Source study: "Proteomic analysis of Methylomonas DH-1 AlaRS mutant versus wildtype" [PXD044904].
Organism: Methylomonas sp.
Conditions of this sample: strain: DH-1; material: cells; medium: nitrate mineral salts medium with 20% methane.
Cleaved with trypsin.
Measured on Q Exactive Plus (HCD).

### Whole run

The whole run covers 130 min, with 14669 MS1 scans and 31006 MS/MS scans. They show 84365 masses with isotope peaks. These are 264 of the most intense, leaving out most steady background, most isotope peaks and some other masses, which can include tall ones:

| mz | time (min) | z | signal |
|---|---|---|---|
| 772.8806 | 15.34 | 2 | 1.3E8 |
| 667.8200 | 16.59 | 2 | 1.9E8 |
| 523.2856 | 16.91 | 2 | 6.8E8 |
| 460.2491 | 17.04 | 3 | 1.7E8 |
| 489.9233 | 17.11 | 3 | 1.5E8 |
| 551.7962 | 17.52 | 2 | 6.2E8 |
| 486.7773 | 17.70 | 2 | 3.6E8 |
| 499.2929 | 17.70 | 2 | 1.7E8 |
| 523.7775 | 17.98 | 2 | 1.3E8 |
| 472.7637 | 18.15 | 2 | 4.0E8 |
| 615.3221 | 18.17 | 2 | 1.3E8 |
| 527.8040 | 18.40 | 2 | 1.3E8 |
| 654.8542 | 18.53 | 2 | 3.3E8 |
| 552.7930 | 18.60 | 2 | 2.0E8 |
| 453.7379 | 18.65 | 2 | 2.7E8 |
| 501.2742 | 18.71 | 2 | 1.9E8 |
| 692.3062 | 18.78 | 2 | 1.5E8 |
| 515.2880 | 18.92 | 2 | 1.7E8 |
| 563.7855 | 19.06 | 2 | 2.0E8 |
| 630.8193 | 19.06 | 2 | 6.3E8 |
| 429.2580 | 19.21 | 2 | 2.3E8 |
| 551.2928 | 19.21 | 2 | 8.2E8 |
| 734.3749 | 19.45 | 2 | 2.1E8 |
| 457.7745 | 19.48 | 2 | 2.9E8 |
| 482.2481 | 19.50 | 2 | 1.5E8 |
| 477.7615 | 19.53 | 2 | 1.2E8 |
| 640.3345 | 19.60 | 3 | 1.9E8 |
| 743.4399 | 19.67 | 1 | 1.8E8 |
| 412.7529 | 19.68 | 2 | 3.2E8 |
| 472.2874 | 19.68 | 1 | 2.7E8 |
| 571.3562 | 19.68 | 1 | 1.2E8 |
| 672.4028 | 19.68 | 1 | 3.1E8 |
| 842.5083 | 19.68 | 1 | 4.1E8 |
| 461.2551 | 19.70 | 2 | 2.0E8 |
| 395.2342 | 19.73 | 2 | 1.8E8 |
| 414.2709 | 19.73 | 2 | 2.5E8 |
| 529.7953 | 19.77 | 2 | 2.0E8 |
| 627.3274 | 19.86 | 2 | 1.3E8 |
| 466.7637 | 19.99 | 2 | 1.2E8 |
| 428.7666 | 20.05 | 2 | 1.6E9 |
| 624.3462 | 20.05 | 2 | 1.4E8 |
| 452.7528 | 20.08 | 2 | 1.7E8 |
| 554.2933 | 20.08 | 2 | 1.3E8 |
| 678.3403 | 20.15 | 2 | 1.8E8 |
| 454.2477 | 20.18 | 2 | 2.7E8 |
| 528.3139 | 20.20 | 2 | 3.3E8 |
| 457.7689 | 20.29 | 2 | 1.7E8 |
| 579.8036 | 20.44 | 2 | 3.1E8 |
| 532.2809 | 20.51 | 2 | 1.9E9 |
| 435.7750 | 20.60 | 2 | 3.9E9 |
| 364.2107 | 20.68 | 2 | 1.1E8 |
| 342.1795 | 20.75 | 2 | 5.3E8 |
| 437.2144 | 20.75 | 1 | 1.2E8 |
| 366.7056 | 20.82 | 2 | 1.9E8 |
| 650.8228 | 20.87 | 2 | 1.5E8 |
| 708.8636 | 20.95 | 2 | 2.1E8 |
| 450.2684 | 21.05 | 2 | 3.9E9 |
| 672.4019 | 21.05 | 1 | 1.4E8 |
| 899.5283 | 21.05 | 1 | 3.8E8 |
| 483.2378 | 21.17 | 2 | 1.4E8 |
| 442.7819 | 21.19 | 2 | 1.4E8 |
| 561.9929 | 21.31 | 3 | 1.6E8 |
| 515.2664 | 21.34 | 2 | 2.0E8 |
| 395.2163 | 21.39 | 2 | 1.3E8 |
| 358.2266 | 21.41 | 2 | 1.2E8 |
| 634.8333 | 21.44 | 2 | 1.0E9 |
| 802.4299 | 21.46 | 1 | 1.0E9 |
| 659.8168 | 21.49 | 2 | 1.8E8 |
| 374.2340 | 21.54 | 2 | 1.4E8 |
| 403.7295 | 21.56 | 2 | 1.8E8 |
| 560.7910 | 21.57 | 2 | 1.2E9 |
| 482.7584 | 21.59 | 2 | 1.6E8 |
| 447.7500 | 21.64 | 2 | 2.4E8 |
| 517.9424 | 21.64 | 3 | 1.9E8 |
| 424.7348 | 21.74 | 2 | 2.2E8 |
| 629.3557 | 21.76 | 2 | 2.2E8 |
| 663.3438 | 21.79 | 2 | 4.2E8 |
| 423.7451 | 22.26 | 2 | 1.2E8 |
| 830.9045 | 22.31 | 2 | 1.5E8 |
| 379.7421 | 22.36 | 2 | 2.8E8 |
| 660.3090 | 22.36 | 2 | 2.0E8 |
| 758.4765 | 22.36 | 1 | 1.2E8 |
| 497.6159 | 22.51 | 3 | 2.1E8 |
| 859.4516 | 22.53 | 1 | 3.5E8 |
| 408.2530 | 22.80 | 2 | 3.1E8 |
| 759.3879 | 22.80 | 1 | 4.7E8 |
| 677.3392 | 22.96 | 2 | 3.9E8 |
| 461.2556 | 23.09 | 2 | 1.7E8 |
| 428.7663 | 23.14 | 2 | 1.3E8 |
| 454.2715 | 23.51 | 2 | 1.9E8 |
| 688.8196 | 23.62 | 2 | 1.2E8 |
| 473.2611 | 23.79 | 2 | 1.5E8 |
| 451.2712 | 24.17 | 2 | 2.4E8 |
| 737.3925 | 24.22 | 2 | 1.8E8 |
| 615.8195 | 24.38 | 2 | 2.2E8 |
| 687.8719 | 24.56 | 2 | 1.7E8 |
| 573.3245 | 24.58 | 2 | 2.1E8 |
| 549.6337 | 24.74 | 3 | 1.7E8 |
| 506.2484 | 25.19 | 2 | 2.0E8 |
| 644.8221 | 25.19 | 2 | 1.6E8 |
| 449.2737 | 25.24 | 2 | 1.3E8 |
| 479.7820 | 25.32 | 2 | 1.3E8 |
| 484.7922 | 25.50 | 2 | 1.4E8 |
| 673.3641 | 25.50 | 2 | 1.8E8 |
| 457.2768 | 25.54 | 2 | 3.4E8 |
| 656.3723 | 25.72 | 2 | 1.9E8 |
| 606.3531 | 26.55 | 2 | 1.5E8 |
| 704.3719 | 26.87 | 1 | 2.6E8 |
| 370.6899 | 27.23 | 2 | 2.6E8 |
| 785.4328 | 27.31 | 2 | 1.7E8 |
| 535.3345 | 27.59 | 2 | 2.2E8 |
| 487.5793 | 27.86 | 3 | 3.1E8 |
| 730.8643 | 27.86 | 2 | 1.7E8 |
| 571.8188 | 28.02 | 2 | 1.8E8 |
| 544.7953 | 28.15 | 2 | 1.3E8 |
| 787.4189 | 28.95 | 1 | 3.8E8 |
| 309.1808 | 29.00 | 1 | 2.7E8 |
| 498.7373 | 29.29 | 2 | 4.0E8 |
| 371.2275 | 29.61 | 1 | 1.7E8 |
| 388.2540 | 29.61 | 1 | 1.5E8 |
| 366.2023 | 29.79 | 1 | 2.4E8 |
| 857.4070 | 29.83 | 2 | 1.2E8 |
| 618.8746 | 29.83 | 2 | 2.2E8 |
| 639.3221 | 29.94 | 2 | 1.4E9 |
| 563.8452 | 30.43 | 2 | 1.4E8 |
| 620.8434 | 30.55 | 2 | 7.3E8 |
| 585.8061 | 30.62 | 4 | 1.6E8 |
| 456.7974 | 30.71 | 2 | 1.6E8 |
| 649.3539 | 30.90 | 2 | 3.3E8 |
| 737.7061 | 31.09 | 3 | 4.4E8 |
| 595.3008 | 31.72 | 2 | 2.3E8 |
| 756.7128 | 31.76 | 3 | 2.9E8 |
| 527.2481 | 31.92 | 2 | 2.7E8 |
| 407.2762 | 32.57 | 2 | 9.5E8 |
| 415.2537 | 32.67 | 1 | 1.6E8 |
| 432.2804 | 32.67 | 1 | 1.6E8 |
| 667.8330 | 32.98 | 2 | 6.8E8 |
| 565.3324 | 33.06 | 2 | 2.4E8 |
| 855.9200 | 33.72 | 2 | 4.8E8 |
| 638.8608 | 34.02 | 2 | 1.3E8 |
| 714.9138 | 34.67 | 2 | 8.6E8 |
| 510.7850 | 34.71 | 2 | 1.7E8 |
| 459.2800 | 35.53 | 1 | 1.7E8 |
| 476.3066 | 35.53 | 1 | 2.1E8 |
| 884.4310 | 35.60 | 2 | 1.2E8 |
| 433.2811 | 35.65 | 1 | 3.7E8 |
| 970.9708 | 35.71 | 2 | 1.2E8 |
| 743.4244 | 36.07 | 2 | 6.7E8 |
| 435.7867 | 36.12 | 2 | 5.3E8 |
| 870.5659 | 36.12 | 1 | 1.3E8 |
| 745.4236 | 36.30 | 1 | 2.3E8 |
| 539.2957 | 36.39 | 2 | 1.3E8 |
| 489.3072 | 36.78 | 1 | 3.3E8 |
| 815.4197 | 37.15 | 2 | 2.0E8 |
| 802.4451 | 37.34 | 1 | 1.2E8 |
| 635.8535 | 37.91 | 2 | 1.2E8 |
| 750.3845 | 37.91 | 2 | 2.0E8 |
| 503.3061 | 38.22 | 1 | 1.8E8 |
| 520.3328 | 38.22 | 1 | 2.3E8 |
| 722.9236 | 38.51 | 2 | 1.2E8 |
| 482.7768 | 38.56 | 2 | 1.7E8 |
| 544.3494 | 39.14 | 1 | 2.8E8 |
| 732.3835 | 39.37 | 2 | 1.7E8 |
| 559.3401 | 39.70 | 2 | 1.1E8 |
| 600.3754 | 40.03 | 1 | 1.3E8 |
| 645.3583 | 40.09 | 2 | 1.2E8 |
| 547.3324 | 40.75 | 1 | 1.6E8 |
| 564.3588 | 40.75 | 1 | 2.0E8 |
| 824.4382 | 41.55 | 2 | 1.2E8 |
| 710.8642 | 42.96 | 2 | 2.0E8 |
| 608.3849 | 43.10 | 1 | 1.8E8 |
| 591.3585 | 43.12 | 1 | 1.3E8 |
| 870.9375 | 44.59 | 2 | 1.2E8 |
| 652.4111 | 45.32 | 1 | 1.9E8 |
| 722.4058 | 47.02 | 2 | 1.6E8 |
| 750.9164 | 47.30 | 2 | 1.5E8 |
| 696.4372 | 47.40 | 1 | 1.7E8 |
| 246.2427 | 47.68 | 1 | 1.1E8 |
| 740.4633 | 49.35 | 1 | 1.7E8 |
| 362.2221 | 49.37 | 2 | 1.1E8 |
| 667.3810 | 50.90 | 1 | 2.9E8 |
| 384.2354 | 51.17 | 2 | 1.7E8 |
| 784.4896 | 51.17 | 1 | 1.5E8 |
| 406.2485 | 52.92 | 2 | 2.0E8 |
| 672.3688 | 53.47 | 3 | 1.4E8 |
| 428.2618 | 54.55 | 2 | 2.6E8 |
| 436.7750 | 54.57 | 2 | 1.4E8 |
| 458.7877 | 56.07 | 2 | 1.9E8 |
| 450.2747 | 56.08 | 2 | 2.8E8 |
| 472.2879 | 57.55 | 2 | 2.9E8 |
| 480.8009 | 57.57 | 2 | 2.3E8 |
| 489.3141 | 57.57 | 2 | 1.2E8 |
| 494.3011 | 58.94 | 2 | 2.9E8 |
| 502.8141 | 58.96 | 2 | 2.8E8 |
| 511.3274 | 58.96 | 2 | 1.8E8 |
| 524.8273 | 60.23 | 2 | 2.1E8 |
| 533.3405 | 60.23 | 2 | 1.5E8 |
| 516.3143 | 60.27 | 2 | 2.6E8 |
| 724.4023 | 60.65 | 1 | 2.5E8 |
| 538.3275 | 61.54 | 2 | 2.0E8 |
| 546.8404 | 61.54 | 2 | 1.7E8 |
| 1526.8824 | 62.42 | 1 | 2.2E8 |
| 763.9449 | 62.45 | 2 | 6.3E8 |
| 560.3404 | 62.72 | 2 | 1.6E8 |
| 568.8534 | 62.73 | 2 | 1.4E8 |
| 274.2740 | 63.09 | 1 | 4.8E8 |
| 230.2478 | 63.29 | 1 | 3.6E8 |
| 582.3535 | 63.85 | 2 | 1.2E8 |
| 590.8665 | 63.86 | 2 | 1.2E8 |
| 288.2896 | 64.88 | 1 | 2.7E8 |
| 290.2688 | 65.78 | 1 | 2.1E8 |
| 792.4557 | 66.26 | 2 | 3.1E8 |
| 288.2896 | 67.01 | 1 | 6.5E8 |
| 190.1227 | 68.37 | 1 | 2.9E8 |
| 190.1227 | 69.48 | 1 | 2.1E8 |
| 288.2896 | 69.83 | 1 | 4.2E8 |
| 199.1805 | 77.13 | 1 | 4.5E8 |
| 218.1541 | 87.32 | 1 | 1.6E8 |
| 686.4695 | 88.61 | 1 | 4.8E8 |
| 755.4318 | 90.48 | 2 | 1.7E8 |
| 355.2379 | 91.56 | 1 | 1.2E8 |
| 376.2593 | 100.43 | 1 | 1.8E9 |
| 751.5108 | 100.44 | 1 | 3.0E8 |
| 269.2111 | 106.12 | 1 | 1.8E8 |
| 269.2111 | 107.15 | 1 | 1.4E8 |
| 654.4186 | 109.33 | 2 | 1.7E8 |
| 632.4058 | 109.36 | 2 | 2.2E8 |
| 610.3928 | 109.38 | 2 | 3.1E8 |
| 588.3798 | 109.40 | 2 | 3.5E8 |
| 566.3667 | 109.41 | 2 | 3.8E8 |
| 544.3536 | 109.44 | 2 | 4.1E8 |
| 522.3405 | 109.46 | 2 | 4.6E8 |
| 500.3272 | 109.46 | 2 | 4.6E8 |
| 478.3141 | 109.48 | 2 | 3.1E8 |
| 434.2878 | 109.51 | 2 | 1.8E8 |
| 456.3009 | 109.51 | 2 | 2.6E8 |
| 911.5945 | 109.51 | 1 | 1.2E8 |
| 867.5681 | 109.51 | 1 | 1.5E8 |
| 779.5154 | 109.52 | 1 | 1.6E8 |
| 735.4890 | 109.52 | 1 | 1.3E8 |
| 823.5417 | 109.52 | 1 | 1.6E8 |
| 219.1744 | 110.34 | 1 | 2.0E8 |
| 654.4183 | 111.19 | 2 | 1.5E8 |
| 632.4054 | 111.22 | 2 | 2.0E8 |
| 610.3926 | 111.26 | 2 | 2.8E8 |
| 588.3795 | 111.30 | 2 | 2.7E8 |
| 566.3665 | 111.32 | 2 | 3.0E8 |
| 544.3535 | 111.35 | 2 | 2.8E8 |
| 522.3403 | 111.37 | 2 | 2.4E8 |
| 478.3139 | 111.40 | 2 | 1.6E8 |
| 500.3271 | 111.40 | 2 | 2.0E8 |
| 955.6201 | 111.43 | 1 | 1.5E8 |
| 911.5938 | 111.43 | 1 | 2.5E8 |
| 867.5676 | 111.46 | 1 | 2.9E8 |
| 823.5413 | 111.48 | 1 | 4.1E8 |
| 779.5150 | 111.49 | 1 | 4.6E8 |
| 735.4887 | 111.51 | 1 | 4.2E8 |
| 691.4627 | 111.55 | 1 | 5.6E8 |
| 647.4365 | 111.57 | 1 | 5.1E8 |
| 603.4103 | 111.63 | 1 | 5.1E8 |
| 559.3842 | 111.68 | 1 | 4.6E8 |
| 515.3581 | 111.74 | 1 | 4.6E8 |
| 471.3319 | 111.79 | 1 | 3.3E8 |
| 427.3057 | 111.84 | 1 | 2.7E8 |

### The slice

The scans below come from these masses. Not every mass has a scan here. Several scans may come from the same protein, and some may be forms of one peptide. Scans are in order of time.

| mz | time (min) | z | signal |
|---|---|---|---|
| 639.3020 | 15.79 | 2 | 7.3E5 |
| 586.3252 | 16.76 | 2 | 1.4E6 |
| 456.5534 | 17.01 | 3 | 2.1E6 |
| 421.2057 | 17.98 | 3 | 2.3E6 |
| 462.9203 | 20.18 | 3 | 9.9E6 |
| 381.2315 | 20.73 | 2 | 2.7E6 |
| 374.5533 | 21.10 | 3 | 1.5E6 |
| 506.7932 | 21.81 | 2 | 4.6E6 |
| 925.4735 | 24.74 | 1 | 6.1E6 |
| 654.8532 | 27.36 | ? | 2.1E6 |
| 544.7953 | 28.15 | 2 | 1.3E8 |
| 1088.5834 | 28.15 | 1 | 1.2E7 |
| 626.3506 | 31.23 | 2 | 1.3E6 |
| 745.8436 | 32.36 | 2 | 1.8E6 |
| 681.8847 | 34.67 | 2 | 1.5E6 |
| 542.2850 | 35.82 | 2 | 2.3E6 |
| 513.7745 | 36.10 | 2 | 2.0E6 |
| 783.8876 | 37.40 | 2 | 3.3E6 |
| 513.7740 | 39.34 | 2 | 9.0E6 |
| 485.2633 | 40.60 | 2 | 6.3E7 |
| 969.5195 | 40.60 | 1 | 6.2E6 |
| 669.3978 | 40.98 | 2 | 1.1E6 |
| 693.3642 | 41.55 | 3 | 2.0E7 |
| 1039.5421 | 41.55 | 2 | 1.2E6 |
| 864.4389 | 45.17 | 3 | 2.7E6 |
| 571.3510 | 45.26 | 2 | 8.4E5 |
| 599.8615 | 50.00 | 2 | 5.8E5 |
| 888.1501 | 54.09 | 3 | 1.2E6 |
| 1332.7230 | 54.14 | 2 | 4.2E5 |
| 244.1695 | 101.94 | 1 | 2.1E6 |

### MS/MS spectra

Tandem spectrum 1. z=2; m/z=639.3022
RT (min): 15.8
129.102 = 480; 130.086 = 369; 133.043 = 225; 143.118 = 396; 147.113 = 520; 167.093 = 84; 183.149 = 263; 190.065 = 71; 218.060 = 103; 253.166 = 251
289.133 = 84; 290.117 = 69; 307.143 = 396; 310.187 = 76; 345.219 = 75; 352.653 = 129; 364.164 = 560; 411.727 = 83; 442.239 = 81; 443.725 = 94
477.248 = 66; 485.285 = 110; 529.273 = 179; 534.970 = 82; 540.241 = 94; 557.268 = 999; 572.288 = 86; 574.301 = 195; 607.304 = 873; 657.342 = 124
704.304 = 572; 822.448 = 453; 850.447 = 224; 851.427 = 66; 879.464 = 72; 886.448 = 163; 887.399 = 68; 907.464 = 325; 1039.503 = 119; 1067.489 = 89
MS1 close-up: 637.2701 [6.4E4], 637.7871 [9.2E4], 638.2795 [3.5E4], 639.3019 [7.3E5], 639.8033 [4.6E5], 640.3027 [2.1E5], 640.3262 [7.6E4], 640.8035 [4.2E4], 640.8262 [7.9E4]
Identified fragments: 129.102 is y(1)-H2O; 130.086 is y(1)-NH3; 133.043 is immonium C(cam); 143.118 is a(1); 147.113 is y(1); 190.065 is int. GC[Carbamidomethyl]-CO; 218.060 is int. GC[Carbamidomethyl]; 289.133 is y(2)-H2O; 290.117 is y(2)-NH3; 307.143 is y(2); 310.187 is b(2)-NH3; 352.653 is b(5)²⁺; 364.164 is y(3); 442.239 is b(3); 477.248 is y(4); 529.273 is a(4); 540.241 is b(4)-NH3; 557.268 is b(4); 574.301 is y(5); 607.304 is p-CH4SO²⁺; 657.342 is y(6)-CH4SO; 704.304 is b(5); 907.464 is b(8)-CH4SO; 1067.489 is b(9)-CH4SO
Suggested sequence: [Carbamidomethyl]-IRDDM[Oxidation]PIGC[Carbamidomethyl]K
Probability correct: 0.75
Source protein: Large ribosomal subunit protein uL5 (rplE, A0A177N2X4, Methylomonas koyamae), if the peptide is right

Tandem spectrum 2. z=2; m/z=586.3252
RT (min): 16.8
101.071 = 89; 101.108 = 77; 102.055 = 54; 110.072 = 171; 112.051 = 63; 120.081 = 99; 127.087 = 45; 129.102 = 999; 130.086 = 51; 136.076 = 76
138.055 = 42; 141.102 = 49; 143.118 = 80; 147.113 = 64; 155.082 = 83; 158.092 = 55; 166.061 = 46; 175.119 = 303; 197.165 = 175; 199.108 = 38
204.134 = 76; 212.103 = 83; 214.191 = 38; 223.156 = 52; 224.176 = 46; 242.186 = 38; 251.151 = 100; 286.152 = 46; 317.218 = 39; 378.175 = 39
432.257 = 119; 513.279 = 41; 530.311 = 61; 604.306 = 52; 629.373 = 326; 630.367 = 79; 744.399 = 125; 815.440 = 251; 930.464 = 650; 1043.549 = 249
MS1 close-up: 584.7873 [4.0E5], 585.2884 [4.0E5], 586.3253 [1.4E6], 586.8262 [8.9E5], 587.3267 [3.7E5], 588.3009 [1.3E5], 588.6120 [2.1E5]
Identified fragments: 101.071 is immonium Q; 101.108 is a(1); 158.092 is y(1)-NH3; 175.119 is y(1); 214.191 is a(2); 224.176 is b(2)-H2O; 242.186 is b(2); 286.152 is y(2)-NH3; 513.279 is y(4)-NH3; 629.373 is y(5); 744.399 is y(6); 815.440 is y(7); 930.464 is y(8); 1043.549 is y(9)
Suggested sequence: KIDADVNLQR
Probability correct: 0.99
Source protein: D-alanyl-D-alanine carboxypeptidase (A1356_06165, A0AA91I6J2, Methylomonas koyamae)

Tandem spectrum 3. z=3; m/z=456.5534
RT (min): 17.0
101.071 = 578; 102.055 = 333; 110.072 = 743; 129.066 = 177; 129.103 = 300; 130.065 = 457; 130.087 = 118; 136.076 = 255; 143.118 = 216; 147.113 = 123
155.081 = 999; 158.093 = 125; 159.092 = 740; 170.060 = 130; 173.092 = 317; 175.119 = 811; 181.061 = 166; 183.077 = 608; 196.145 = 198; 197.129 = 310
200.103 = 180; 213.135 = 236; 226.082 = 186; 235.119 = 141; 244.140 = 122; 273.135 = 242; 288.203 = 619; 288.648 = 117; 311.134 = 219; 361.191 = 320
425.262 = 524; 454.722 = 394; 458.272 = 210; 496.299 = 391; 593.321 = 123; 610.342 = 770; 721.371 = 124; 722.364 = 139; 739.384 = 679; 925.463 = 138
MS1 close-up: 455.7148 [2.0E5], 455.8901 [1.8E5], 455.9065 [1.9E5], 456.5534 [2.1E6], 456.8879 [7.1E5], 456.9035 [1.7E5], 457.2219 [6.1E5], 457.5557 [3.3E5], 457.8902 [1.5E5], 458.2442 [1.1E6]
Identified fragments: 101.071 is immonium Q; 102.055 is a(1); 110.072 is immonium H; 158.093 is y(1)-NH3; 159.092 is immonium W; 173.092 is a(2); 175.119 is y(1); 183.077 is b(2)-H2O; 200.103 is int. AQ; 213.135 is y(3)²⁺; 288.203 is y(2); 311.134 is b(3)-H2O; 361.191 is y(6)-H2O²⁺; 425.262 is y(3); 454.722 is y(7)-NH3²⁺; 496.299 is y(4); 593.321 is y(5)-NH3; 610.342 is y(5); 721.371 is y(6)-H2O; 722.364 is y(6)-NH3; 739.384 is y(6); 925.463 is y(7)
Suggested sequence: EAQNWENAHLR
Probability correct: 0.99
Source protein: Uncharacterized protein (A1356_09255, A0AA91DER3, Methylomonas koyamae)

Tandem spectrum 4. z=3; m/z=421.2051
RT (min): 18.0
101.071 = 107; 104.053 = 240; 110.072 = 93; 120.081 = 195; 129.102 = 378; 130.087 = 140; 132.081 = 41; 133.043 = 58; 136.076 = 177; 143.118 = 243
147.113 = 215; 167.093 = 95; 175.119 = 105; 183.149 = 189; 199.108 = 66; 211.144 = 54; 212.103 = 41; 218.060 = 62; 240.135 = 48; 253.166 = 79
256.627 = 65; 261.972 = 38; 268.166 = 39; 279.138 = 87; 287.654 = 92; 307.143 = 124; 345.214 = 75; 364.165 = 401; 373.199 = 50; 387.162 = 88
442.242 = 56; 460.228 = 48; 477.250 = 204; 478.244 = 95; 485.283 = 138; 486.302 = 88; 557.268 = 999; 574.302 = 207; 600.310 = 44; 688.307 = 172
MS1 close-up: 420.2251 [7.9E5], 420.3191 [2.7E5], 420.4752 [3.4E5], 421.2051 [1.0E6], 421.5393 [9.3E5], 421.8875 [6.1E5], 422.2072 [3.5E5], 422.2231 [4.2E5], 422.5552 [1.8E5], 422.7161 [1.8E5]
Identified fragments: 104.053 is immonium M; 129.102 is y(1)-H2O; 130.087 is y(1)-NH3; 133.043 is immonium C(cam); 143.118 is a(1); 147.113 is y(1); 183.149 is int. PI-CO; 211.144 is int. PI; 218.060 is int. GC[Carbamidomethyl]; 268.166 is int. PIG; 279.138 is b(4)²⁺; 287.654 is y(5)²⁺; 307.143 is y(2); 364.165 is y(3); 387.162 is int. RDD; 442.242 is b(3); 477.250 is y(4); 557.268 is b(4); 574.302 is y(5); 688.307 is b(5)
Suggested sequence: [Carbamidomethyl]-IRDDMPIGC[Carbamidomethyl]K
Probability correct: 0.65
Close rivals: IRD[Carbamidomethyl]DMPIGC[Carbamidomethyl]K (0.10)
Source protein: Large ribosomal subunit protein uL5 (rplE, A0A177N2X4, Methylomonas koyamae), if the peptide is right

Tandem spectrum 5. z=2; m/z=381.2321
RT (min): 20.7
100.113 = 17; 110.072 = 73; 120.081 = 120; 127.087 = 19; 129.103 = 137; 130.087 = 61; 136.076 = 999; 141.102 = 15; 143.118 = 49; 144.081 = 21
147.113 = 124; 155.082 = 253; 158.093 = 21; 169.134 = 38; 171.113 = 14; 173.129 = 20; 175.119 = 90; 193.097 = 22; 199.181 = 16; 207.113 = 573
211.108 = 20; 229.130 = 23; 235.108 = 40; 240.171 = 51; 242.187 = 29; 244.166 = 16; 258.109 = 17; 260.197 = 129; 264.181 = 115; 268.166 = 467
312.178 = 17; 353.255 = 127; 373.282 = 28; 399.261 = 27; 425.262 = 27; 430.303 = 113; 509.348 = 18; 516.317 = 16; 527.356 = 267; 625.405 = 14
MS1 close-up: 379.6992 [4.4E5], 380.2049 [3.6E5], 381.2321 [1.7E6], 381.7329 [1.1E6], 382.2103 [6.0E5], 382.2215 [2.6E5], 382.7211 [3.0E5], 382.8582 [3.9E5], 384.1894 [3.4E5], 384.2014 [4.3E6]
Identified fragments: 127.087 is int. PG-CO; 129.103 is y(1)-H2O; 130.087 is y(1)-NH3; 136.076 is immonium Y; 143.118 is int. GL-CO; 147.113 is y(1); 155.082 is int. PG; 171.113 is int. GL; 207.113 is a(2); 235.108 is b(2); 242.187 is y(2)-H2O; 260.197 is y(2); 264.181 is y(5)²⁺; 268.166 is int. PGL; 373.282 is y(3); 430.303 is y(4); 527.356 is y(5)
Suggested sequence: AYPGLLK
Probability correct: 0.90
Source protein: Uncharacterized protein (A1356_09255, A0AA91DER3, Methylomonas koyamae)

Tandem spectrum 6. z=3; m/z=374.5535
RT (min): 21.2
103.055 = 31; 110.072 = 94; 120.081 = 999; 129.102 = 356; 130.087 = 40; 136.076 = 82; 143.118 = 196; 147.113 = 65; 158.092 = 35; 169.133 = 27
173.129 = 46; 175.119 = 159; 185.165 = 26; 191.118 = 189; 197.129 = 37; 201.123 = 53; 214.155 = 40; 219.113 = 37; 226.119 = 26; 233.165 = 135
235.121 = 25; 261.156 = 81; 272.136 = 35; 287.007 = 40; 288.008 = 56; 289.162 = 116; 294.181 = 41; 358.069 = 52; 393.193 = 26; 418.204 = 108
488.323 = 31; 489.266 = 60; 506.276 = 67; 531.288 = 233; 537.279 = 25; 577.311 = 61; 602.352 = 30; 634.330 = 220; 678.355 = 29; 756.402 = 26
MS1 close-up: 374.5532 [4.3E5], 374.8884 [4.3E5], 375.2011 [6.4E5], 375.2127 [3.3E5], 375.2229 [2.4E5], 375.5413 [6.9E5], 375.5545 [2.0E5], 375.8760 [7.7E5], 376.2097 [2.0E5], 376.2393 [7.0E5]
Identified fragments: 120.081 is immonium F; 158.092 is y(1)-NH3; 175.119 is y(1); 233.165 is a(2); 261.156 is b(2); 488.323 is b(4); 537.279 is y(4); 634.330 is y(5)
Suggested sequence: FIVKPNFTR
Probability correct: 0.98
Source protein: Uncharacterized protein (A1356_09255, A0AA91DER3, Methylomonas koyamae)

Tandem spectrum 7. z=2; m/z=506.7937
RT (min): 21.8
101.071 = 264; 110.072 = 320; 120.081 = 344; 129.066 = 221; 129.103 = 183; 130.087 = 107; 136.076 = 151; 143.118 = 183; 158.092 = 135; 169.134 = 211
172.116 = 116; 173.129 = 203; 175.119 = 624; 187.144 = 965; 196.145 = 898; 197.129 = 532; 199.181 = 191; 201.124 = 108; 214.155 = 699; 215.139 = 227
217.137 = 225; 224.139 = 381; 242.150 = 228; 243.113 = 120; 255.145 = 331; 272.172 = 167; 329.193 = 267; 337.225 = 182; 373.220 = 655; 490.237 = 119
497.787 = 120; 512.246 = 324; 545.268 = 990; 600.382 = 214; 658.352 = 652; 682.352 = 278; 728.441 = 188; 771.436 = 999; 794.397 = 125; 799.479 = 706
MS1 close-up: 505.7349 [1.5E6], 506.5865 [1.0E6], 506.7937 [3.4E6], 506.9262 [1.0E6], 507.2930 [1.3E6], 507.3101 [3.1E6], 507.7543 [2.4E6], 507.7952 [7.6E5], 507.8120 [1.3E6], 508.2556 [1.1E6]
Identified fragments: 101.071 is a(1); 158.092 is y(1)-NH3; 175.119 is y(1); 214.155 is a(2); 224.139 is b(2)-H2O; 242.150 is b(2); 255.145 is y(2)-NH3; 272.172 is y(2); 337.225 is b(3)-H2O; 373.220 is y(3); 497.787 is p-H2O²⁺; 545.268 is y(5); 658.352 is y(6); 771.436 is y(7)
Suggested sequence: QILIGDTPR
Probability correct: 0.99
Source protein: Glycosyl transferase family 1 (A1356_20730, A0AA91D9K3, Methylomonas koyamae)

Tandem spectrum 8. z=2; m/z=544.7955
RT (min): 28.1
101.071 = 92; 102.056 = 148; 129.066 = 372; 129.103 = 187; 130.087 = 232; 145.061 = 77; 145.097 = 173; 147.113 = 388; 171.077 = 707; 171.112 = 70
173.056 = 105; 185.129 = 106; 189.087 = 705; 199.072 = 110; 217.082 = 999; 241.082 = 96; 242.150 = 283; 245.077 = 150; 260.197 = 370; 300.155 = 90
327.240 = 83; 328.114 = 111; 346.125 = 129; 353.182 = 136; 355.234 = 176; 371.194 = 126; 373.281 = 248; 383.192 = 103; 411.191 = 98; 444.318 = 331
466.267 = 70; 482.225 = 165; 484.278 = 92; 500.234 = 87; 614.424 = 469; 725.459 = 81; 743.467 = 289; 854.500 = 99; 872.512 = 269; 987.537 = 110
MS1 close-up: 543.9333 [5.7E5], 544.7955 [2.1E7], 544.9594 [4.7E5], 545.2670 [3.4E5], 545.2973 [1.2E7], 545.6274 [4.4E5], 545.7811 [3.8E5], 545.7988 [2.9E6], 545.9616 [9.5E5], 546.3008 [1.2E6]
Identified fragments: 102.056 is immonium E; 129.103 is y(1)-H2O; 130.087 is y(1)-NH3; 147.113 is y(1); 171.112 is int. GL; 185.129 is int. LA; 189.087 is a(2); 199.072 is b(2)-H2O; 217.082 is b(2); 242.150 is int. GLA; 245.077 is int. DE; 260.197 is y(2); 300.155 is int. EGL; 328.114 is b(3)-H2O; 346.125 is b(3); 355.234 is int. GLAL; 371.194 is int. EGLA; 373.281 is y(3); 444.318 is y(4); 614.424 is y(6); 725.459 is y(7)-H2O; 743.467 is y(7); 854.500 is y(8)-H2O; 872.512 is y(8); 987.537 is y(9)
Suggested sequence: TDEEGLALLK
Probability correct: 0.99
Source protein: Large ribosomal subunit protein uL5 (rplE, A0A177N2X4, Methylomonas koyamae)

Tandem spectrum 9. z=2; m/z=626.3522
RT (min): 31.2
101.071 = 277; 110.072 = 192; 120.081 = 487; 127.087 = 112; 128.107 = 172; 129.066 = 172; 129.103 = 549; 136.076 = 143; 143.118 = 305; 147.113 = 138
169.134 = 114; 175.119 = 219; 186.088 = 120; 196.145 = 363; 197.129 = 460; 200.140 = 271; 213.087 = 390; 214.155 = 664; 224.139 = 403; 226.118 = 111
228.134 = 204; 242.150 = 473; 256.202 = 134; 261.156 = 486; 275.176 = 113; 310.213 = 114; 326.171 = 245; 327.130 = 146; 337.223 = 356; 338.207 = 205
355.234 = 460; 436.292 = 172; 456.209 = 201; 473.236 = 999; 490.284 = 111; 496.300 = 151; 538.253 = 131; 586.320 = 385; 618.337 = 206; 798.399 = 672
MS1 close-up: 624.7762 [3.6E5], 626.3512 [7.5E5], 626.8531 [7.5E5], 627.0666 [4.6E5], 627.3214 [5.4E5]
Identified fragments: 101.071 is a(1); 129.103 is y(1)-H2O; 147.113 is y(1); 169.134 is int. VP-CO; 197.129 is int. VP; 213.087 is int. PD; 214.155 is a(2); 224.139 is b(2)-H2O; 242.150 is b(2); 261.156 is y(2); 310.213 is int. LVP; 326.171 is int. PDL; 327.130 is int. PDN; 337.223 is b(3)-H2O; 338.207 is b(3)-NH3; 355.234 is b(3); 436.292 is b(4)-H2O; 456.209 is y(4)-NH3; 473.236 is y(4); 538.253 is int. PDLPD; 586.320 is y(5); 798.399 is y(7)
Suggested sequence: QLLVPDLPDNK
Probability correct: 0.99
Source protein: Glycosyl transferase family 1 (A1356_20730, A0AA91D9K3, Methylomonas koyamae)

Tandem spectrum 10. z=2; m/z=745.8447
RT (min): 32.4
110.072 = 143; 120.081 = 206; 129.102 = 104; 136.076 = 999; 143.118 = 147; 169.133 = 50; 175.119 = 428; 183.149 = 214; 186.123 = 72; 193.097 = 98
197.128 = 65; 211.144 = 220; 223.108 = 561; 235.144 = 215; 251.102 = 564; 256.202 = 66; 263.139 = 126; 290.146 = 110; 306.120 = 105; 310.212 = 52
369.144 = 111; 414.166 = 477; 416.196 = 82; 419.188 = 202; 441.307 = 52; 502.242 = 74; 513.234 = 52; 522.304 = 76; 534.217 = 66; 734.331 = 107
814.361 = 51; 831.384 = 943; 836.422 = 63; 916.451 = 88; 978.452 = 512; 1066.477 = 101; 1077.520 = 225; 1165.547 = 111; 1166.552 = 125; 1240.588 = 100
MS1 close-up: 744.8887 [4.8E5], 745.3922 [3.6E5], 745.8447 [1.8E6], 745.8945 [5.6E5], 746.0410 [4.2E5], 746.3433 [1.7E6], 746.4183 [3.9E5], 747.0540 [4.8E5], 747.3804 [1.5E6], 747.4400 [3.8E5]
Identified fragments: 120.081 is immonium F; 136.076 is immonium Y; 175.119 is y(1); 223.108 is a(2); 235.144 is int. YV-CO; 251.102 is b(2); 263.139 is int. YV; 290.146 is y(2); 414.166 is b(3); 416.196 is y(7)²⁺; 419.188 is y(3); 513.234 is b(4); 534.217 is y(4); 734.331 is y(6); 814.361 is y(7)-NH3; 831.384 is y(7); 978.452 is y(8); 1077.520 is y(9); 1240.588 is y(10)
Suggested sequence: SYYVFPTVDEDR
Probability correct: 0.99
Source protein: Uncharacterized protein (A1356_09255, A0AA91DER3, Methylomonas koyamae)

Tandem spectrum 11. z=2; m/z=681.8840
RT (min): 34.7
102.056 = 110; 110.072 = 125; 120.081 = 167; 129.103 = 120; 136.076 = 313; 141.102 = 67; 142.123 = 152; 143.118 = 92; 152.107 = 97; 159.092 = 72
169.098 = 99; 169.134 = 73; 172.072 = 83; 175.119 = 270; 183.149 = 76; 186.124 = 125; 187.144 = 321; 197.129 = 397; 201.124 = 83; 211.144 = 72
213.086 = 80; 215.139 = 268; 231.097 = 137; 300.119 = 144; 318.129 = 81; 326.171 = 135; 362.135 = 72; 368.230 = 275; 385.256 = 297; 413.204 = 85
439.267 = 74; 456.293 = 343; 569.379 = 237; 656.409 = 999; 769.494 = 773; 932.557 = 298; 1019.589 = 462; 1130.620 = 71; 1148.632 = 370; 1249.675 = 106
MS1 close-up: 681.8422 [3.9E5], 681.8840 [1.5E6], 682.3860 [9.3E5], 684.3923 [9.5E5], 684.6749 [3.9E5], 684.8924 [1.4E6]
Identified fragments: 102.056 is immonium E; 136.076 is immonium Y; 141.102 is int. AP-CO; 169.098 is int. AP; 175.119 is y(1); 183.149 is int. PL-CO; 187.144 is a(2); 197.129 is b(2)-H2O; 201.124 is int. IS; 211.144 is int. PL; 213.086 is int. TE-H2O; 215.139 is b(2); 231.097 is int. TE; 300.119 is int. TES-H2O; 318.129 is int. TES; 326.171 is b(3)-H2O; 368.230 is y(3)-NH3; 385.256 is y(3); 413.204 is b(4)-H2O; 439.267 is y(4)-NH3; 456.293 is y(4); 569.379 is y(5); 656.409 is y(6); 769.494 is y(7); 932.557 is y(8); 1019.589 is y(9); 1130.620 is y(10)-H2O; 1148.632 is y(10); 1249.675 is y(11)
Suggested sequence: LTESYISLAPLR
Probability correct: 0.99
Source protein: Glycosyl transferase family 1 (A1356_20730, A0AA91D9K3, Methylomonas koyamae)

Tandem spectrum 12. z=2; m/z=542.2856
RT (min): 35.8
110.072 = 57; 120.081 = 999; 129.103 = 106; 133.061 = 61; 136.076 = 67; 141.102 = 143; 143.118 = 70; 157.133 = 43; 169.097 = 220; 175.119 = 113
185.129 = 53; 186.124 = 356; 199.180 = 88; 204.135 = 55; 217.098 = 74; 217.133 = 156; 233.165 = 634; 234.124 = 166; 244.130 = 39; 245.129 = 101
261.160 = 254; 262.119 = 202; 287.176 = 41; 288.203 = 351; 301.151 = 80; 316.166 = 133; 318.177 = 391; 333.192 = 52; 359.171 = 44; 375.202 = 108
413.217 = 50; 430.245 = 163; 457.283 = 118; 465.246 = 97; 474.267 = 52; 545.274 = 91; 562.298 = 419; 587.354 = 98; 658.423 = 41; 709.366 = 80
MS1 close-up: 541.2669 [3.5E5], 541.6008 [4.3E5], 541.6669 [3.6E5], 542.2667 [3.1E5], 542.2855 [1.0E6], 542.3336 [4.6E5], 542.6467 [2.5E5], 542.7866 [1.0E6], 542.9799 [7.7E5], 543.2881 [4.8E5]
Identified fragments: 120.081 is immonium F; 133.061 is y(1); 217.133 is int. FP-CO; 233.165 is a(2); 234.124 is int. FN-CO; 245.129 is int. FP; 261.160 is b(2); 262.119 is int. FN; 301.151 is y(2)-NH3; 318.177 is y(2); 333.192 is int. FK[Carbamidomethyl]; 359.171 is int. NFP; 375.202 is b(3); 430.245 is int. PFK[Carbamidomethyl]; 465.246 is y(3); 545.274 is y(4)-NH3; 562.298 is y(4); 709.366 is y(5)
Suggested sequence: LFNFPFK[Carbamidomethyl]N
Probability correct: 0.90
Source protein: Large ribosomal subunit protein uL5 (rplE, A0A177N2X4, Methylomonas koyamae)

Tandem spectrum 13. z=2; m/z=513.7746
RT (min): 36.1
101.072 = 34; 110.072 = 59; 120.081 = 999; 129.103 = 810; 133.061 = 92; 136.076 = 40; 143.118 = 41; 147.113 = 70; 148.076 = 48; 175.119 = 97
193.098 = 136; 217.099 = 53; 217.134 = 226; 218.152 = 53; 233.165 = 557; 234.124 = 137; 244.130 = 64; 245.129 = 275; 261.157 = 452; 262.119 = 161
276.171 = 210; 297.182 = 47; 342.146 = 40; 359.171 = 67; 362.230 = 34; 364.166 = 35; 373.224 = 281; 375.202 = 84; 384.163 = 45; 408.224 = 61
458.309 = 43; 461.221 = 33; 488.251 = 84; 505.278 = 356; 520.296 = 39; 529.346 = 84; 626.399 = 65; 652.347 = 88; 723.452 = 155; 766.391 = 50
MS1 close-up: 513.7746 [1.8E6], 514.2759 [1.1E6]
Compared with scan 12, this peptide measures about 57.02 Da lighter. The peaks in common include that scan's b(2), b(3) and y(1). Shifted by that mass: scan 12's y(3) to 408.224, y(4) to 505.278, y(5) to 652.347.
Identified fragments: 120.081 is immonium F; 133.061 is y(1); 217.134 is int. FP-CO; 233.165 is a(2); 234.124 is int. FN-CO; 244.130 is y(2)-NH3; 245.129 is int. FP; 261.157 is b(2); 262.119 is int. FN; 276.171 is int. FK; 359.171 is int. NFP; 373.224 is int. PFK; 375.202 is b(3); 408.224 is y(3); 488.251 is y(4)-NH3; 505.278 is y(4); 652.347 is y(5); 766.391 is b(6)
Suggested sequence: LFNFPFKN
Probability correct: 0.99
Source protein: Large ribosomal subunit protein uL5 (rplE, A0A177N2X4, Methylomonas koyamae)

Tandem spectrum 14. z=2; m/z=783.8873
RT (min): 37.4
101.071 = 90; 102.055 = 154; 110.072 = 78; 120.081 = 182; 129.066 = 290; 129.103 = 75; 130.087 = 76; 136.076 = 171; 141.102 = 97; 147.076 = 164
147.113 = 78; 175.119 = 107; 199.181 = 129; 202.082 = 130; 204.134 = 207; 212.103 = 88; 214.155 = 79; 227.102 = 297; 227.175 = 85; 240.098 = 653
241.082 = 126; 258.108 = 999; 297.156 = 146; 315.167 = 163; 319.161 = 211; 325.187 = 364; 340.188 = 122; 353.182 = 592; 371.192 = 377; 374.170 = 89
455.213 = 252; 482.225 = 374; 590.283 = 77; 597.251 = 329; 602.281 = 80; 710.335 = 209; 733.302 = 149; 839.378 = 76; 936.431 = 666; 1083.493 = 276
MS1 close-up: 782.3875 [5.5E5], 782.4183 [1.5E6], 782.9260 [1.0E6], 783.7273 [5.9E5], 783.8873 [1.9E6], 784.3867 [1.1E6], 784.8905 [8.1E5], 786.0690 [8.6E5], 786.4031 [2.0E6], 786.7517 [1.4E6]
Identified fragments: 101.071 is immonium Q; 102.055 is a(1); 120.081 is immonium F; 129.103 is y(1)-H2O; 130.087 is y(1)-NH3; 136.076 is immonium Y; 147.113 is y(1); 199.181 is int. II-CO; 227.102 is int. PE; 227.175 is int. II; 240.098 is b(2)-H2O; 241.082 is b(2)-NH3; 258.108 is b(2); 319.161 is y(2); 340.188 is int. PEI; 353.182 is b(3)-H2O; 371.192 is b(3); 374.170 is int. FPE; 455.213 is int. PEID; 482.225 is y(3); 590.283 is y(9)-NH3²⁺; 597.251 is y(4); 710.335 is y(5); 839.378 is y(6); 936.431 is y(7); 1083.493 is y(8)
Suggested sequence: EQIIFPEIDYD[Carbamidomethyl]K
Probability correct: 0.75
Source protein: Large ribosomal subunit protein uL5 (rplE, A0A177N2X4, Methylomonas koyamae), if the peptide is right

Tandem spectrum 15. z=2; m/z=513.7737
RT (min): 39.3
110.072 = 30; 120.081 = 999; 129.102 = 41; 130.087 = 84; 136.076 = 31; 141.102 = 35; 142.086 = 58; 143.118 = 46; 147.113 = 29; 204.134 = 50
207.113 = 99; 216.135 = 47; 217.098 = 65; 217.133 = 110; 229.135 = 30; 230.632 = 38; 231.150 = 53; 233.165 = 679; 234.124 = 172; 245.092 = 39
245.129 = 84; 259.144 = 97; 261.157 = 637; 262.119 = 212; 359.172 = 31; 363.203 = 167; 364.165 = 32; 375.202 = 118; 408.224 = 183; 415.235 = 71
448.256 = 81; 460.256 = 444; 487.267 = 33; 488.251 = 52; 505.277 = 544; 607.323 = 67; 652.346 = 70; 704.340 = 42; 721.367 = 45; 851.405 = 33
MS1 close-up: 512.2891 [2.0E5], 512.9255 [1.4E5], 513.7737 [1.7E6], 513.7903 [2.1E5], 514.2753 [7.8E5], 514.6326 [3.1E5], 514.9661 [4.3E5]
The same precursor as scan 13, but 3 min later. Recurring here: that scan's b(2), b(3), y(3), y(4) and y(5).
Identified fragments: 120.081 is immonium F; 217.133 is int. FP-CO; 233.165 is a(2); 234.124 is int. FN-CO; 245.129 is int. FP; 261.157 is b(2); 262.119 is int. FN; 359.172 is int. NFP; 375.202 is b(3); 408.224 is y(3); 487.267 is y(4)-H2O; 488.251 is y(4)-NH3; 505.277 is y(4); 652.346 is y(5)
Suggested sequence: LFNFPFKN
Probability correct: 0.95
Source protein: Large ribosomal subunit protein uL5 (rplE, A0A177N2X4, Methylomonas koyamae)

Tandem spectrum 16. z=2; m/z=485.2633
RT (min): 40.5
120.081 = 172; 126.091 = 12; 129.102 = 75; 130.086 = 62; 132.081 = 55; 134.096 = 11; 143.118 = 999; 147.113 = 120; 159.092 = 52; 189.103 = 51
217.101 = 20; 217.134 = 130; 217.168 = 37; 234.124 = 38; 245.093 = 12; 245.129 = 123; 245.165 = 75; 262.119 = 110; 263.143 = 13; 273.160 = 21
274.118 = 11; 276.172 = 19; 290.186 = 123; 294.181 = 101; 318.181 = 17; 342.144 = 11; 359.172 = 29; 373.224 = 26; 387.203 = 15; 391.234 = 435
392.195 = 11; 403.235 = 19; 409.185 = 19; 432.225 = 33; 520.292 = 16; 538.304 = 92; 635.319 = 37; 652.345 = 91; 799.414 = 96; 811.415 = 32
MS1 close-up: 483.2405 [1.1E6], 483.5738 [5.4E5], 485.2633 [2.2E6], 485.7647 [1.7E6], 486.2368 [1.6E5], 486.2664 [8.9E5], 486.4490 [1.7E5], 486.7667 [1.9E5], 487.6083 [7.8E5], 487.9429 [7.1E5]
Identified fragments: 120.081 is immonium F; 129.102 is y(1)-H2O; 130.086 is y(1)-NH3; 143.118 is a(1); 147.113 is y(1); 217.134 is int. FP-CO; 234.124 is int. FN-CO; 245.129 is int. FP; 262.119 is int. FN; 276.172 is y(2)-H2O; 290.186 is a(2); 294.181 is y(2); 318.181 is b(2); 359.172 is int. NFP; 373.224 is y(3)-H2O; 391.234 is y(3); 392.195 is int. FPF; 409.185 is int. FNF; 432.225 is b(3); 520.292 is y(4)-H2O; 538.304 is y(4); 635.319 is y(5)-NH3; 652.345 is y(5); 799.414 is y(6)
Suggested sequence: [Carbamidomethyl]-LFNFPFK
Probability correct: 0.90
Source protein: Large ribosomal subunit protein uL5 (rplE, A0A177N2X4, Methylomonas koyamae)

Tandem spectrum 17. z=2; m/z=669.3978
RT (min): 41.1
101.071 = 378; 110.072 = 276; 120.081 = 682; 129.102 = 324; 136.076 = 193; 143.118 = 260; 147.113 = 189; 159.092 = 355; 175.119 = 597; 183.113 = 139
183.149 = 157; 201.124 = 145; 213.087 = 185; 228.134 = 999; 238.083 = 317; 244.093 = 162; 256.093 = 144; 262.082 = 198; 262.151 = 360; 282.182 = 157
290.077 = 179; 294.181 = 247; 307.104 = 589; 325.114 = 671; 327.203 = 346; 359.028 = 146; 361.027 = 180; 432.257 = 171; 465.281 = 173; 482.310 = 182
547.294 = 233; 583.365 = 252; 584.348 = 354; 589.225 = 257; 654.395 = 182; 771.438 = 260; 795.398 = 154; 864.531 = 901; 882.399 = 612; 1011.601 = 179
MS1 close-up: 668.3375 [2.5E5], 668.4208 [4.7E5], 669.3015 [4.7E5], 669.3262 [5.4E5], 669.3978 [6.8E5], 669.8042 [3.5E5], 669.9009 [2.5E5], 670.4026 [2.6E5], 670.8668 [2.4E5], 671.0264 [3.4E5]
Identified fragments: 120.081 is immonium F; 175.119 is y(1); 228.134 is b(2); 282.182 is int. PLA; 327.203 is b(3); 465.281 is y(4)-NH3; 482.310 is y(4); 654.395 is y(6); 864.531 is y(8); 1011.601 is y(9)
Suggested sequence: LNVFPLATPPLR
Probability correct: 0.90
Source protein: Fis family transcriptional regulator (A1507_03125, A0A177N4S1, Methylomonas koyamae)

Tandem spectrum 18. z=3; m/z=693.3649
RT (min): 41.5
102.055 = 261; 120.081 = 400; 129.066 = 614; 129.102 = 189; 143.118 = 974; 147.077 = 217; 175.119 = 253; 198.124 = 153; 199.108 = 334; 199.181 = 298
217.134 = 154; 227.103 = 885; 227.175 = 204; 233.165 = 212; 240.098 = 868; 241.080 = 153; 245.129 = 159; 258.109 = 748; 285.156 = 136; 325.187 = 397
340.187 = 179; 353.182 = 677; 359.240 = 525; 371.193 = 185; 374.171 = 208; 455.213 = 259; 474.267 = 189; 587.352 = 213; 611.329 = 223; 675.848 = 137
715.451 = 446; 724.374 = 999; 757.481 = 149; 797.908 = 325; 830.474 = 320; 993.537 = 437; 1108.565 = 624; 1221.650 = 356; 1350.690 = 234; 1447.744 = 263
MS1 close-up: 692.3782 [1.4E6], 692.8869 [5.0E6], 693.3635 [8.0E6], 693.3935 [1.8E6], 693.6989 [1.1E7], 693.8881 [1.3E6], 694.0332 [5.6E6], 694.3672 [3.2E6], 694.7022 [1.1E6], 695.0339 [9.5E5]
Identified fragments: 102.055 is a(1); 120.081 is immonium F; 175.119 is y(1); 199.108 is int. PE-CO; 199.181 is int. II-CO; 217.134 is int. FP-CO; 227.103 is int. PE; 227.175 is int. II; 240.098 is b(2)-H2O; 241.080 is b(2)-NH3; 245.129 is int. FP; 258.109 is b(2); 340.187 is int. PEI; 353.182 is b(3)-H2O; 359.240 is y(3); 371.193 is b(3); 374.171 is int. FPE; 455.213 is int. PEID; 474.267 is y(4); 587.352 is y(5); 611.329 is y(10)²⁺; 675.848 is y(11)²⁺; 715.451 is y(6); 724.374 is y(12)²⁺; 797.908 is y(13)²⁺; 830.474 is y(7); 993.537 is y(8); 1108.565 is y(9); 1221.650 is y(10); 1350.690 is y(11); 1447.744 is y(12)
Suggested sequence: EQIIFPEIDYDKIDALR
Probability correct: 0.99
Source protein: Large ribosomal subunit protein uL5 (rplE, A0A177N2X4, Methylomonas koyamae)

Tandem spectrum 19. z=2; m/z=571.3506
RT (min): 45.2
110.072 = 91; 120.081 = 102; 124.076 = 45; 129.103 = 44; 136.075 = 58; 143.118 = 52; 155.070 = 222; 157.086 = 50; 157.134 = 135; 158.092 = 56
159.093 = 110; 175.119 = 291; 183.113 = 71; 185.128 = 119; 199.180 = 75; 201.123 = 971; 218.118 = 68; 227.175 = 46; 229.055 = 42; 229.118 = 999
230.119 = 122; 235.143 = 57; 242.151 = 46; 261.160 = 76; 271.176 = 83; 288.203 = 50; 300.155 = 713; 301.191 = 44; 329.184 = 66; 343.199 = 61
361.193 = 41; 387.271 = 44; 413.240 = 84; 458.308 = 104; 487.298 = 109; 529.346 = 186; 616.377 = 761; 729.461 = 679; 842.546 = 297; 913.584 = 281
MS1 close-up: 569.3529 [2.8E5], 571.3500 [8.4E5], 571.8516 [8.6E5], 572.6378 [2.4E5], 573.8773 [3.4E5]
Identified fragments: 157.134 is int. LA-CO; 158.092 is y(1)-NH3; 175.119 is y(1); 185.128 is int. LA; 199.180 is int. LL-CO; 201.123 is a(2); 227.175 is int. LL; 229.118 is b(2); 242.151 is int. AAV; 271.176 is y(2)-NH3; 288.203 is y(2); 300.155 is b(3); 329.184 is int. SAAV; 343.199 is int. LSAA; 387.271 is y(3); 413.240 is b(4); 458.308 is y(4); 529.346 is y(5); 616.377 is y(6); 729.461 is y(7); 842.546 is y(8); 913.584 is y(9)
Suggested sequence: DLALLSAAVLR
Probability correct: 0.99
Source protein: D-alanyl-D-alanine carboxypeptidase (A1356_06165, A0AA91I6J2, Methylomonas koyamae)

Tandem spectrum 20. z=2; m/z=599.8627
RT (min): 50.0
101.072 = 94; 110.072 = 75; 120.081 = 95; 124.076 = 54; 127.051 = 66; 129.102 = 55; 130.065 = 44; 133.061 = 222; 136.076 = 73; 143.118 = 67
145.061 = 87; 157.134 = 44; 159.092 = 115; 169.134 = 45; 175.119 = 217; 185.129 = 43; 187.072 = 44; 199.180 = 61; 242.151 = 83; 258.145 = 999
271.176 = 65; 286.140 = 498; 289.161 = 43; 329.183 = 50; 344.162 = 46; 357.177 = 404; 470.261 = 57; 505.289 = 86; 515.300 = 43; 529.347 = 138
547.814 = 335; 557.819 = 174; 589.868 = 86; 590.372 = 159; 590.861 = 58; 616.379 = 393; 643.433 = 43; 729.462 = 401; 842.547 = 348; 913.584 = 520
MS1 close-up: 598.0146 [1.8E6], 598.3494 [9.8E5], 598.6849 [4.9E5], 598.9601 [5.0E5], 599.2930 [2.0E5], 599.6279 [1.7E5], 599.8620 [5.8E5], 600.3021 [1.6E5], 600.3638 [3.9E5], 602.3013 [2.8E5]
Relative to scan 19, the neutral mass is about 57.02 Da heavier. Shared peaks include scan 19's y(1), y(5), y(6), y(7), y(8) and y(9). Shifted by that mass: that scan's b(2) to 286.140, b(3) to 357.177, b(4) to 470.261.
Identified fragments: 145.061 is a(1); 157.134 is int. LA-CO; 175.119 is y(1); 185.129 is int. LA; 242.151 is int. AAV; 258.145 is a(2); 271.176 is y(2)-NH3; 286.140 is b(2); 329.183 is a(3); 357.177 is b(3); 470.261 is b(4); 529.347 is y(5); 590.861 is p-H2O²⁺; 616.379 is y(6); 729.462 is y(7); 842.547 is y(8); 913.584 is y(9)
Suggested sequence: [Carbamidomethyl]-DLALLSAAVLR
Probability correct: 0.60
Close rivals: D[Carbamidomethyl]LALLSAAVLR (0.10)
Source protein: D-alanyl-D-alanine carboxypeptidase (A1356_06165, A0AA91I6J2, Methylomonas koyamae), if the peptide is right

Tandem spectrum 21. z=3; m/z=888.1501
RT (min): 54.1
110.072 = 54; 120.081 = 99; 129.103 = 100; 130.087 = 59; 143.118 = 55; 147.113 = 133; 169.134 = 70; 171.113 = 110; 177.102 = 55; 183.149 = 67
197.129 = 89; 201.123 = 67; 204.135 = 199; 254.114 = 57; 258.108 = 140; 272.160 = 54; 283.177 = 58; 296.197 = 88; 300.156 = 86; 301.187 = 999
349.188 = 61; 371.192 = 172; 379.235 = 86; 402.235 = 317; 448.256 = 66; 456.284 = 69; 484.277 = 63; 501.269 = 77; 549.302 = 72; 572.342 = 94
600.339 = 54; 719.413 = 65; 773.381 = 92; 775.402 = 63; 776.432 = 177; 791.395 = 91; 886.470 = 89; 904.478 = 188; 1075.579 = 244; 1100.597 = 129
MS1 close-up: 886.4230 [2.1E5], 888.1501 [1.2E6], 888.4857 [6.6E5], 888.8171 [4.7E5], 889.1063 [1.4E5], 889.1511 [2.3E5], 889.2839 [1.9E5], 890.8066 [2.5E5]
Identified fragments: 120.081 is immonium F; 129.103 is y(1)-H2O; 130.087 is y(1)-NH3; 143.118 is a(2); 147.113 is y(1); 169.134 is int. PV-CO; 171.113 is b(2); 197.129 is int. PV; 201.123 is int. LS; 204.135 is y(2); 258.108 is int. GEA; 272.160 is a(3); 283.177 is y(3)-H2O; 296.197 is int. PVV; 300.156 is b(3); 301.187 is y(3); 371.192 is b(4); 402.235 is y(4); 456.284 is a(5); 484.277 is b(5); 501.269 is y(10)-NH3²⁺; 572.342 is y(6); 719.413 is y(7); 773.381 is b(8)-H2O; 776.432 is y(8); 791.395 is b(8); 886.470 is b(9)-H2O; 904.478 is b(9); 1075.579 is y(11); 1100.597 is b(11)
Suggested sequence: IGEALSYGLPVVTTSVGLEGFGLTPGK
Probability correct: 0.99
Source protein: Glycosyl transferase family 1 (A1356_20730, A0AA91D9K3, Methylomonas koyamae)

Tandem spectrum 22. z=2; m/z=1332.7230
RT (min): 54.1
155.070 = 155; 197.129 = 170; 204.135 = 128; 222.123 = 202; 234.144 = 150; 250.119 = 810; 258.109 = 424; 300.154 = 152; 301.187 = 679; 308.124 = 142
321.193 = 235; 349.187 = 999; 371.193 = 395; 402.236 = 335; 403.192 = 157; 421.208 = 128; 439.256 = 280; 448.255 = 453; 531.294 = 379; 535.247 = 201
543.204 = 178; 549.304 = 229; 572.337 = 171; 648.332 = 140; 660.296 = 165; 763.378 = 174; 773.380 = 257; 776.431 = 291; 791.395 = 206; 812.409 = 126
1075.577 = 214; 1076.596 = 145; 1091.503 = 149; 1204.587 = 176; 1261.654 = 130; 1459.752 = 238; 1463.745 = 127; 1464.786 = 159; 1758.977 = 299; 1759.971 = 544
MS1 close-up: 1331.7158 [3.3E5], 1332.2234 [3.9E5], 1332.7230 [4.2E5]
Identified fragments: 204.135 is y(2); 258.109 is int. GEA; 300.154 is b(3); 301.187 is y(3); 308.124 is int. SYG; 371.193 is b(4); 402.236 is y(4); 421.208 is int. LSYG; 572.337 is y(6); 773.380 is b(8)-H2O; 776.431 is y(8); 791.395 is b(8); 1075.577 is y(11); 1758.977 is y(18); 1759.971 is y(18) iso1
Suggested sequence: IGEALSYGLPVVTTSVGLEGFGLTPGK via the M+2 peak
Probability correct: 0.90
Source protein: Glycosyl transferase family 1 (A1356_20730, A0AA91D9K3, Methylomonas koyamae)

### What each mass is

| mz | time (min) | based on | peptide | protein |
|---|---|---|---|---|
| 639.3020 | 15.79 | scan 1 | [Carbamidomethyl]-IRDDM[Oxidation]PIGC[Carbamidomethyl]K (uncertain) | rplE, if the peptide is right |
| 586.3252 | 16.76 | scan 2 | KIDADVNLQR | D-alanyl-D-alanine carboxypeptidase (A0AA91I6J2) |
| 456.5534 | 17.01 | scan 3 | EAQNWENAHLR | Uncharacterized protein (A0AA91DER3) |
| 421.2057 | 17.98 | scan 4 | [Carbamidomethyl]-IRDDMPIGC[Carbamidomethyl]K (uncertain) | rplE, if the peptide is right |
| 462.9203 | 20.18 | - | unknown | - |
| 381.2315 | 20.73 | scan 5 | AYPGLLK | Uncharacterized protein (A0AA91DER3) |
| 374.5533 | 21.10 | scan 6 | FIVKPNFTR | Uncharacterized protein (A0AA91DER3) |
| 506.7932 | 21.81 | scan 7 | QILIGDTPR | Glycosyl transferase family 1 (A0AA91D9K3) |
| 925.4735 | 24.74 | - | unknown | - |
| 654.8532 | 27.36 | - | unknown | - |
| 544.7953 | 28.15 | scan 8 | TDEEGLALLK | rplE |
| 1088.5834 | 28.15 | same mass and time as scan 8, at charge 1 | TDEEGLALLK | rplE |
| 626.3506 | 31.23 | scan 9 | QLLVPDLPDNK | Glycosyl transferase family 1 (A0AA91D9K3) |
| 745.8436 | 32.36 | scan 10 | SYYVFPTVDEDR | Uncharacterized protein (A0AA91DER3) |
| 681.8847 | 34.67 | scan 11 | LTESYISLAPLR | Glycosyl transferase family 1 (A0AA91D9K3) |
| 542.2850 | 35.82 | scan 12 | LFNFPFK[Carbamidomethyl]N | rplE |
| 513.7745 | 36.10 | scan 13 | LFNFPFKN | rplE |
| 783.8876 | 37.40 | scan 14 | EQIIFPEIDYD[Carbamidomethyl]K (uncertain) | rplE, if the peptide is right |
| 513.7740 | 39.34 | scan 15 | LFNFPFKN | rplE |
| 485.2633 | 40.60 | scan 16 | [Carbamidomethyl]-LFNFPFK | rplE |
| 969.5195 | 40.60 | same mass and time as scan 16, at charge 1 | [Carbamidomethyl]-LFNFPFK | rplE |
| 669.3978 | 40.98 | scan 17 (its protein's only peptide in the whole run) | LNVFPLATPPLR | Fis family transcriptional regulator (A0A177N4S1) (rests on one peptide) |
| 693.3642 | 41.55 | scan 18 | EQIIFPEIDYDKIDALR | rplE |
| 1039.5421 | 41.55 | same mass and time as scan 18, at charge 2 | EQIIFPEIDYDKIDALR | rplE |
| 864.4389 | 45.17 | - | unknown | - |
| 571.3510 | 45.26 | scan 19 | DLALLSAAVLR | D-alanyl-D-alanine carboxypeptidase (A0AA91I6J2) |
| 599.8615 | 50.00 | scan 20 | [Carbamidomethyl]-DLALLSAAVLR (uncertain) | D-alanyl-D-alanine carboxypeptidase (A0AA91I6J2), if the peptide is right |
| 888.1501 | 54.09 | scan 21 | IGEALSYGLPVVTTSVGLEGFGLTPGK | Glycosyl transferase family 1 (A0AA91D9K3) |
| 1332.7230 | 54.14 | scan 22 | IGEALSYGLPVVTTSVGLEGFGLTPGK via the M+2 peak | Glycosyl transferase family 1 (A0AA91D9K3) |
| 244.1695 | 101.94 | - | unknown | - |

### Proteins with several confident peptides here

- Scans 2 and 19: 2 peptides of D-alanyl-D-alanine carboxypeptidase (A1356_06165, A0AA91I6J2, Methylomonas koyamae). These scans cover residues 151-161 and 336-345 of its 425 residues. Scan 20 may belong here too.
- Scans 3, 5, 6 and 10: 4 peptides of Uncharacterized protein (A1356_09255, A0AA91DER3, Methylomonas koyamae). These scans cover residues 312-320, 389-400, 425-435 and 645-651 of its 878 residues.
- Scans 7, 9, 11, 21 and 22: 4 peptides of Glycosyl transferase family 1 (A1356_20730, A0AA91D9K3, Methylomonas koyamae). These scans cover residues 37-47, 138-149 and 158-193 of its 275 residues.
- Scans 8, 12, 13, 15, 16 and 18: 4 peptides of Large ribosomal subunit protein uL5 (rplE, A0A177N2X4, Methylomonas koyamae). These scans cover residues 134-150 and 162-179 of its 179 residues. Scans 1, 4 and 14 may belong here too.